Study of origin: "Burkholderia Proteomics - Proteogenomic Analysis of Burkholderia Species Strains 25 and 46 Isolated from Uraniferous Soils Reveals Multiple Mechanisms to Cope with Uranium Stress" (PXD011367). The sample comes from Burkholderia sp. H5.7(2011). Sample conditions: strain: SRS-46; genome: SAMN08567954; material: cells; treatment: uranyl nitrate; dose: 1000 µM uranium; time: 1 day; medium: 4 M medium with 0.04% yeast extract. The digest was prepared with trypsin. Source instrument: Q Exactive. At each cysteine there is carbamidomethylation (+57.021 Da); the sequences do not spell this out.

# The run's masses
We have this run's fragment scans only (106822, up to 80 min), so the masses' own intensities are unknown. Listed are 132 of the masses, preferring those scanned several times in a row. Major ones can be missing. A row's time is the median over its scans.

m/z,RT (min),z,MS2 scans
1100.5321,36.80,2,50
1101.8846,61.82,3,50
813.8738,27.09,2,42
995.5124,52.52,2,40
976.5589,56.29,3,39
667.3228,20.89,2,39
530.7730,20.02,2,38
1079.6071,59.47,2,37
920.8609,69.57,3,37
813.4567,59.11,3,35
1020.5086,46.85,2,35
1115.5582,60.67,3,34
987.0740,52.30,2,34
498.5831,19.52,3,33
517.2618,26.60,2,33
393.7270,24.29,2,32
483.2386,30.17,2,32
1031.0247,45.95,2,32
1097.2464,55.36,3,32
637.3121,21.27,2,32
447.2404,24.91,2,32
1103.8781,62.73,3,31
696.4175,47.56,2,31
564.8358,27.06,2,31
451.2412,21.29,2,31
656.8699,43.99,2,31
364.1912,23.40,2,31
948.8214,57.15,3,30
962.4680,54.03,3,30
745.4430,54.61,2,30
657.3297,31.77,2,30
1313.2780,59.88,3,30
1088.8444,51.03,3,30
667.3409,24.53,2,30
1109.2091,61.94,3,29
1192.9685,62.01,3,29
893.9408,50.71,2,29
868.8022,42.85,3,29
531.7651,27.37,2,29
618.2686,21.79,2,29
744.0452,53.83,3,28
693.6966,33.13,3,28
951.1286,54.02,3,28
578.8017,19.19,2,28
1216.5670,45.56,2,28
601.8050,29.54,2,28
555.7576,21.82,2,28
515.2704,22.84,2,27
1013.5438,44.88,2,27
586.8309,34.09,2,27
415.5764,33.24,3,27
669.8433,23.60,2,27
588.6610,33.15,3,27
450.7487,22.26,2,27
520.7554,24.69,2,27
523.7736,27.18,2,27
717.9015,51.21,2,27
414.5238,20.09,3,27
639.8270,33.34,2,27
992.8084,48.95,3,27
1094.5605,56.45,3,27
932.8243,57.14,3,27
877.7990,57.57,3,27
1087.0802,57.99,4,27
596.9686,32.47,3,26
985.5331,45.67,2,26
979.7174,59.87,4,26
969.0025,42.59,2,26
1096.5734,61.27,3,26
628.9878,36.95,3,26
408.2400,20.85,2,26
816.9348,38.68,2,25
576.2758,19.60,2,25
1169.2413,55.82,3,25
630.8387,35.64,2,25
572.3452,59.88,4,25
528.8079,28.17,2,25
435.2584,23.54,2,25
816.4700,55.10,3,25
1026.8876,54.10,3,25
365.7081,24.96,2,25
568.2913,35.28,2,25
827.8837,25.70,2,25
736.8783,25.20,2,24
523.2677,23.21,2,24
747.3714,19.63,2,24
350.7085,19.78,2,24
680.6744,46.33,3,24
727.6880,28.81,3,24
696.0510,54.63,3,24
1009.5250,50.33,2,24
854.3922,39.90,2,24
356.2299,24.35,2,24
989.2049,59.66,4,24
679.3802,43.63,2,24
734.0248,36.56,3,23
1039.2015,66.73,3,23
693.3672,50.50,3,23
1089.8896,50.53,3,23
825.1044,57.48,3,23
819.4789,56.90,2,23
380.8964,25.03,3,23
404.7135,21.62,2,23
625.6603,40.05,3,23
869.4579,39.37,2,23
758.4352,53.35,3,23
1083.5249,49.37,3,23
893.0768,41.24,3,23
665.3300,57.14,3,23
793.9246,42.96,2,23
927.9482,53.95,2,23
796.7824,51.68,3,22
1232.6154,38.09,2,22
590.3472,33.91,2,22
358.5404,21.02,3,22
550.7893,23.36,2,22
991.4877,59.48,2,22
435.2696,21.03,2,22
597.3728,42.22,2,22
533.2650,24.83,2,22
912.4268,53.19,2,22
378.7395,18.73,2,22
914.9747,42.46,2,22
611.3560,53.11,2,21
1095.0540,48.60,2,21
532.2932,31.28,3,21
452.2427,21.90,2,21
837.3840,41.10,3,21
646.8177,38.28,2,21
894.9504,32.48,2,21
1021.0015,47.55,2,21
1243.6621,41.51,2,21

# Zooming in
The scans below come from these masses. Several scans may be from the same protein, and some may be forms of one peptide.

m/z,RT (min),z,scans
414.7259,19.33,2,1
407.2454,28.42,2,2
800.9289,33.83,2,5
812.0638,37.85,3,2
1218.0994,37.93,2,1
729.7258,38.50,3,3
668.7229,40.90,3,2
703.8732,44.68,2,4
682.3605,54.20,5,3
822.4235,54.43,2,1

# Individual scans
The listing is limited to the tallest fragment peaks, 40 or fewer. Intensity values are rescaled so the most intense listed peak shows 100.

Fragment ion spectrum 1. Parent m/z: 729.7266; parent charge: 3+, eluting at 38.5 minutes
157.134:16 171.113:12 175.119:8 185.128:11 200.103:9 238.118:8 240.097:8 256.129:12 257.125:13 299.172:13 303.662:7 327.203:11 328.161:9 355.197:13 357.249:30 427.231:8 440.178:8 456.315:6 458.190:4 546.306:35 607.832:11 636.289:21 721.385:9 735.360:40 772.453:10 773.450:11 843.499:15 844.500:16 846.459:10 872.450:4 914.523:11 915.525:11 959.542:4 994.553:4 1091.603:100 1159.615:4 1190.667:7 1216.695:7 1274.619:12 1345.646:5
Annotation: 357.249 y3+ +PLK | 456.315 y4+ +V | 994.553 y9+ | 1091.603 y10+ +P | 546.306 y10++ | 1190.667 y11+ +V | 185.128 b2+ +LA | 157.134 a2+ | 328.161 internal-AQQ | 636.289 internal-PGNMHV
Candidate sequences:
#1 LAQQLDSPSGVPGNMHVVPLK - 90%
From: Type II secretion system protein GspD (WL73_06540, A0A107FBM6, Burkholderia ubonensis)

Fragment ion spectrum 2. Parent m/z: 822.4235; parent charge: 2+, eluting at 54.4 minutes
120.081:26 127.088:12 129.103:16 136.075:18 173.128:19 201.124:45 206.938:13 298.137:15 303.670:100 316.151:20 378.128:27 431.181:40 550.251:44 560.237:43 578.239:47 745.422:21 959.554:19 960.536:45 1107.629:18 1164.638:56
Annotation: none made
Candidate sequences: unidentified

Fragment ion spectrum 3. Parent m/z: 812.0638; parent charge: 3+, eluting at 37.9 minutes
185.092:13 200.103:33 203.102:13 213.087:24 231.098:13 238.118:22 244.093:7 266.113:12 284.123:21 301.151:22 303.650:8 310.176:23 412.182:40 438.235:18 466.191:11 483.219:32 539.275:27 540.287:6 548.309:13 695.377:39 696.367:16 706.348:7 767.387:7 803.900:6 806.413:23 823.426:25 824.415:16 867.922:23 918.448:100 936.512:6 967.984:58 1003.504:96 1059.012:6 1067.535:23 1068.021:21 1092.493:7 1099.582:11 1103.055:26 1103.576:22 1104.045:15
Annotation: 310.176 y2+ +YK | 438.235 y4+ +GA | 539.275 y5+ +T | 695.377 y7+ +GV | 823.426 y8+ +Q | 936.512 y9+ +I | 1099.582 y10+ +Y | 767.387 y13++ +RYD | 824.415 y14++ +N | 867.922 y15++ +S | 967.984 y17++ +IS | 1003.504 y18++ +A | 1067.535 y19++ +Q | 1103.055 y20++ +A | 301.151 b3+ +QTA | 806.413 y8-NH3+ | 1059.012 y19-NH3++ | 213.087 b2-NH3+ | 284.123 b3-NH3+ | 412.182 b4-NH3+ | 483.219 b5-NH3+ | 200.103 internal-AQ
Candidate sequences:
#1 QTAQAISSNRYDYIQGVTGAYK - 90%
From: a variant or close relative of Type II secretion system protein GspD (WL73_06540, A0A107FBM6, Burkholderia ubonensis)

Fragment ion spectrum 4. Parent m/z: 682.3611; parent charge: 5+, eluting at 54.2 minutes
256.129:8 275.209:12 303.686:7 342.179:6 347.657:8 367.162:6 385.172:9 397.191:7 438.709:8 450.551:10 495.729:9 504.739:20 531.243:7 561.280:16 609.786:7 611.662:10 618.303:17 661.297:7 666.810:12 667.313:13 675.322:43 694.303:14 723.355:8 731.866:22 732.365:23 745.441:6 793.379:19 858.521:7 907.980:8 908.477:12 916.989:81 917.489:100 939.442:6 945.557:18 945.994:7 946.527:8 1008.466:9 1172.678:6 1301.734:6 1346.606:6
Annotation: none made
Candidate sequences: no confident match

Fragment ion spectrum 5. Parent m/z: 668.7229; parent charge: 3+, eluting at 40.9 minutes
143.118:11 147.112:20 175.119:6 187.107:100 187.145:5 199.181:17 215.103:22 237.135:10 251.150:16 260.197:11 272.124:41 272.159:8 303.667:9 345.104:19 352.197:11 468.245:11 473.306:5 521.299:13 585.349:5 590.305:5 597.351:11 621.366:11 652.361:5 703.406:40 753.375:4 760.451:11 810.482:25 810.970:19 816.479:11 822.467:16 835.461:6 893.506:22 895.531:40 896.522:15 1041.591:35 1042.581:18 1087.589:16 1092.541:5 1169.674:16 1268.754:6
Annotation: 147.112 y1+ +K | 260.197 y2+ +L | 187.145 y3++ +I | 703.406 y7+ | 352.197 y7++ | 816.479 y8+ +I | 1041.591 y10+ +PQ | 521.299 y10++ | 1169.674 y11+ +K | 585.349 y11++ | 1268.754 y12+ +V | 810.482 y15++ +TLH | 895.531 y17++ +GL | 597.351 y17+++ | 215.103 b2+ +DV | 272.124 b3+ +G | 835.461 b8+ | 468.245 b5-H2O+ | 187.107 a2+ | 237.135 internal-HV | 251.150 internal-LH | 272.159 internal-GLT
Candidate sequences:
#1 DVGLTLHVKPQITDGGILK - 99%
From: Type II secretion system protein GspD (WL73_06540, A0A107FBM6, Burkholderia ubonensis)

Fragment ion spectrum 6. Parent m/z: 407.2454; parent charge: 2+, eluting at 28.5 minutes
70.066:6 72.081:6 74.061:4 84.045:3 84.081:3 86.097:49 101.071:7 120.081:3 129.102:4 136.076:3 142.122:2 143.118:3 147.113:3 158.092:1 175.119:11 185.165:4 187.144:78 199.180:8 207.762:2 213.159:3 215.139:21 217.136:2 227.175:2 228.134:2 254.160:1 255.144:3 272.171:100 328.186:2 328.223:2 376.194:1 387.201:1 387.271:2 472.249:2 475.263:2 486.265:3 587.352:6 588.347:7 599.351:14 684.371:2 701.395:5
Annotation: 175.119 y1+ +R | 272.171 y2+ +P | 387.201 y3+ +D | 486.265 y4+ +V | 599.351 y5+ +I | 215.139 b2+ +TI | 328.223 b3+ +I | 158.092 y1-NH3+ | 254.160 y2-H2O+ | 255.144 y2-NH3+ | 74.061 a1+ | 187.144 a2+ | 185.165 internal-IV-CO | 199.180 internal-II-CO | 213.159 internal-IV | 227.175 internal-II | 328.186 internal-IVD | 70.066 imm. P | 72.081 imm. V | 86.097 imm. L/I
Candidate sequences:
#1 TIIVDPR - 90%
#2 TLLVDPR - 5%
I/L variants: identical fragment masses.
From: Type II secretion system protein GspD (WL73_06540, A0A107FBM6, Burkholderia ubonensis)

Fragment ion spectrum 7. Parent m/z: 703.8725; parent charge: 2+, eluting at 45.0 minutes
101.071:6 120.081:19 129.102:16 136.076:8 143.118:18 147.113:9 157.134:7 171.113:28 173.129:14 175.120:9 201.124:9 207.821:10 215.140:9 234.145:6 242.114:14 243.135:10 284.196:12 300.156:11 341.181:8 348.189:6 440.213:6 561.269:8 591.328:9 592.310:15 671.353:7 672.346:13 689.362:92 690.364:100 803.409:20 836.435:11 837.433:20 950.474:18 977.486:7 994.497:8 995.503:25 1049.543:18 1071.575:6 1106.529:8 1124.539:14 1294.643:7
Annotation: 147.113 y1+ +K | 234.145 y2+ +S | 348.189 y3+ +N | 592.310 y5+ +PF | 689.362 y6+ +P | 836.435 y7+ +F | 994.497 y9+ +GT | 171.113 b2+ +IG | 284.196 b3+ +L | 129.102 y1-H2O+ | 671.353 y6-H2O+ | 143.118 a2+ | 215.140 internal-LE-CO | 243.135 internal-LE | 300.156 internal-GLE | 120.081 imm. F
Candidate sequences:
#1 IGLEGTFPPFNSK - 99%
From: a variant or close relative of Cysteine ABC transporter substrate-binding protein (BW685_26865, A0A102L3T2, Burkholderia ubonensis)

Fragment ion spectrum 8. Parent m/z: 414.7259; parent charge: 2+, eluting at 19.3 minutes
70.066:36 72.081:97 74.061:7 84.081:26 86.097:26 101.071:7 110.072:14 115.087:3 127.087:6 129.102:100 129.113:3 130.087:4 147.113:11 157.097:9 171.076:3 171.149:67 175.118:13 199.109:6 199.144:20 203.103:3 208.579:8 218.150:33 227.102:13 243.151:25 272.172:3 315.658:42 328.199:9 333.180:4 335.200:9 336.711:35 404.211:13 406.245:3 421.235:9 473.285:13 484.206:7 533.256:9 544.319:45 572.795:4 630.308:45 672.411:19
Annotation: 147.113 y1+ +K | 218.150 y2+ +A | 333.180 y3+ +D | 404.211 y4+ +A | 533.256 y5+ +E | 630.308 y6+ +P | 315.658 y6++ | 199.144 b2+ +VV | 129.102 y1-H2O+ | 130.087 y1-NH3+ | 171.149 a2+ | 199.109 internal-PE-CO | 227.102 internal-PE | 484.206 internal-PEADA | 70.066 imm. P | 72.081 imm. V | 84.081 imm. K-NH3
Candidate sequences:
#1 VVPEADAK - 99%
From: Type II secretion system protein GspD (WL73_06540, A0A107FBM6, Burkholderia ubonensis)

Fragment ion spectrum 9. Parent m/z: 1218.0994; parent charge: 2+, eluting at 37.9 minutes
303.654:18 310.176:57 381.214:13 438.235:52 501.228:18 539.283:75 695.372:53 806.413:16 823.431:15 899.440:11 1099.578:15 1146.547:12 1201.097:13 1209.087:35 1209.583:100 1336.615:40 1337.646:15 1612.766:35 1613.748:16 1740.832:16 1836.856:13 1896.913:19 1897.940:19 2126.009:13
Annotation: 310.176 y2+ +YK | 381.214 y3+ +A | 438.235 y4+ +G | 539.283 y5+ +T | 695.372 y7+ +GV | 823.431 y8+ +Q | 1099.578 y10+ +YI | 1336.615 b12+ | 1612.766 b14+ +YI | 1740.832 b15+ +Q | 1896.913 b17+ +GV | 2126.009 b20+ +TGA | 1209.087 precursor-H2O++ | 1209.583 precursor-NH3++
Candidate sequences:
#1 STAQEVTANRYDYIQGVTGAYK - 90%
From: a variant or close relative of Type II secretion system protein GspD (WL73_06540, A0A107FBM6, Burkholderia ubonensis)

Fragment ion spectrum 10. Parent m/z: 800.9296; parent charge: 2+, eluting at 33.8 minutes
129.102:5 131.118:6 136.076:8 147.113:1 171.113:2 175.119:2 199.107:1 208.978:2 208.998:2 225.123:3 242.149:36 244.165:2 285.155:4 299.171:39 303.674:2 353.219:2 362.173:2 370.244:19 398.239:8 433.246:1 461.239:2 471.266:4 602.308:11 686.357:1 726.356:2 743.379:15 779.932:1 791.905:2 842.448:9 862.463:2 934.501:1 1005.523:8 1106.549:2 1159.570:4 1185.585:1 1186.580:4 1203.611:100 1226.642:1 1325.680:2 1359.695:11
Annotation: 175.119 y1+ +R | 471.266 y4+ +PQA | 686.357 y6+ +NT | 743.379 y7+ +G | 842.448 y8+ +V | 1106.549 y10+ +TY | 1203.611 y11+ +P | 602.308 y11++ | 1359.695 y13+ +GV | 242.149 b2+ +LQ | 299.171 b3+ +G | 398.239 b4+ +V | 726.356 y7-NH3+ | 1186.580 y11-NH3+ | 225.123 b2-NH3+ | 370.244 a4+ | 171.113 internal-PT-CO | 199.107 internal-PT | 285.155 internal-QGV | 362.173 internal-PTY | 461.239 internal-VPTY | 136.076 imm. Y
Candidate sequences:
#1 LQGVPTYVGNTPQAR - 99%
From: Type II secretion system protein GspD (WL73_06540, A0A107FBM6, Burkholderia ubonensis)

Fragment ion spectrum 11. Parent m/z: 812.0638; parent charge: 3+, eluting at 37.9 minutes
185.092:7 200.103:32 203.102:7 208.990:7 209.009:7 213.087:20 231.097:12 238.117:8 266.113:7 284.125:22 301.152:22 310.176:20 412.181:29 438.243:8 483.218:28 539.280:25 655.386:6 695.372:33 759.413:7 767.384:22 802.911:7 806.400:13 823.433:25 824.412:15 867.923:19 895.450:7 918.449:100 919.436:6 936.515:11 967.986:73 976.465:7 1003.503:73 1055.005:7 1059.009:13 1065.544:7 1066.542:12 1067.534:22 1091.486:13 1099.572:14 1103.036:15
Same precursor as scan 3 and at about the same time. Shared peaks include scan 3's y10+, y13++, y14++, y15++, y17++, y18++, y19++ and y20++.
Annotation: 310.176 y2+ +YK | 438.243 y4+ +GA | 539.280 y5+ +T | 695.372 y7+ +GV | 823.433 y8+ +Q | 936.515 y9+ +I | 1099.572 y10+ +Y | 767.384 y13++ +RYD | 824.412 y14++ +N | 867.923 y15++ +S | 967.986 y17++ +IS | 1003.503 y18++ +A | 1067.534 y19++ +Q | 1103.036 y20++ +A | 301.152 b3+ +QTA | 806.400 b14++ | 1059.009 y19-NH3++ | 213.087 b2-NH3+ | 284.125 b3-NH3+ | 412.181 b4-NH3+ | 483.218 b5-NH3+ | 200.103 internal-AQ
Candidate sequences:
#1 QTAQAISSNRYDYIQGVTGAYK - 90%
From: a variant or close relative of Type II secretion system protein GspD (WL73_06540, A0A107FBM6, Burkholderia ubonensis)

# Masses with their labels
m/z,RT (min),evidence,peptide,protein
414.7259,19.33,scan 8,VVPEADAK,Type II secretion system protein GspD (A0A107FBM6)
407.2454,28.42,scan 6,TIIVDPR,Type II secretion system protein GspD (A0A107FBM6)
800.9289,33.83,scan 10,LQGVPTYVGNTPQAR,Type II secretion system protein GspD (A0A107FBM6)
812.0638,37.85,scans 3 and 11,QTAQAISSNRYDYIQGVTGAYK,a variant or close relative of Type II secretion system protein GspD (A0A107FBM6)
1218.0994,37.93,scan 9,STAQEVTANRYDYIQGVTGAYK,a variant or close relative of Type II secretion system protein GspD (A0A107FBM6)
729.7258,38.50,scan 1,LAQQLDSPSGVPGNMHVVPLK,Type II secretion system protein GspD (A0A107FBM6)
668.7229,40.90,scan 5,DVGLTLHVKPQITDGGILK,Type II secretion system protein GspD (A0A107FBM6)
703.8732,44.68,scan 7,IGLEGTFPPFNSK,a variant or close relative of Cysteine ABC transporter substrate-binding protein (A0A102L3T2)
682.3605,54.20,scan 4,unknown,-
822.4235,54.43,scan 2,unknown,-

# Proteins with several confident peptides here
- Scans 1, 3, 5, 6, 8, 9, 10 and 11: 7 peptides of Type II secretion system protein GspD (WL73_06540, A0A107FBM6, Burkholderia ubonensis) or of its close relatives.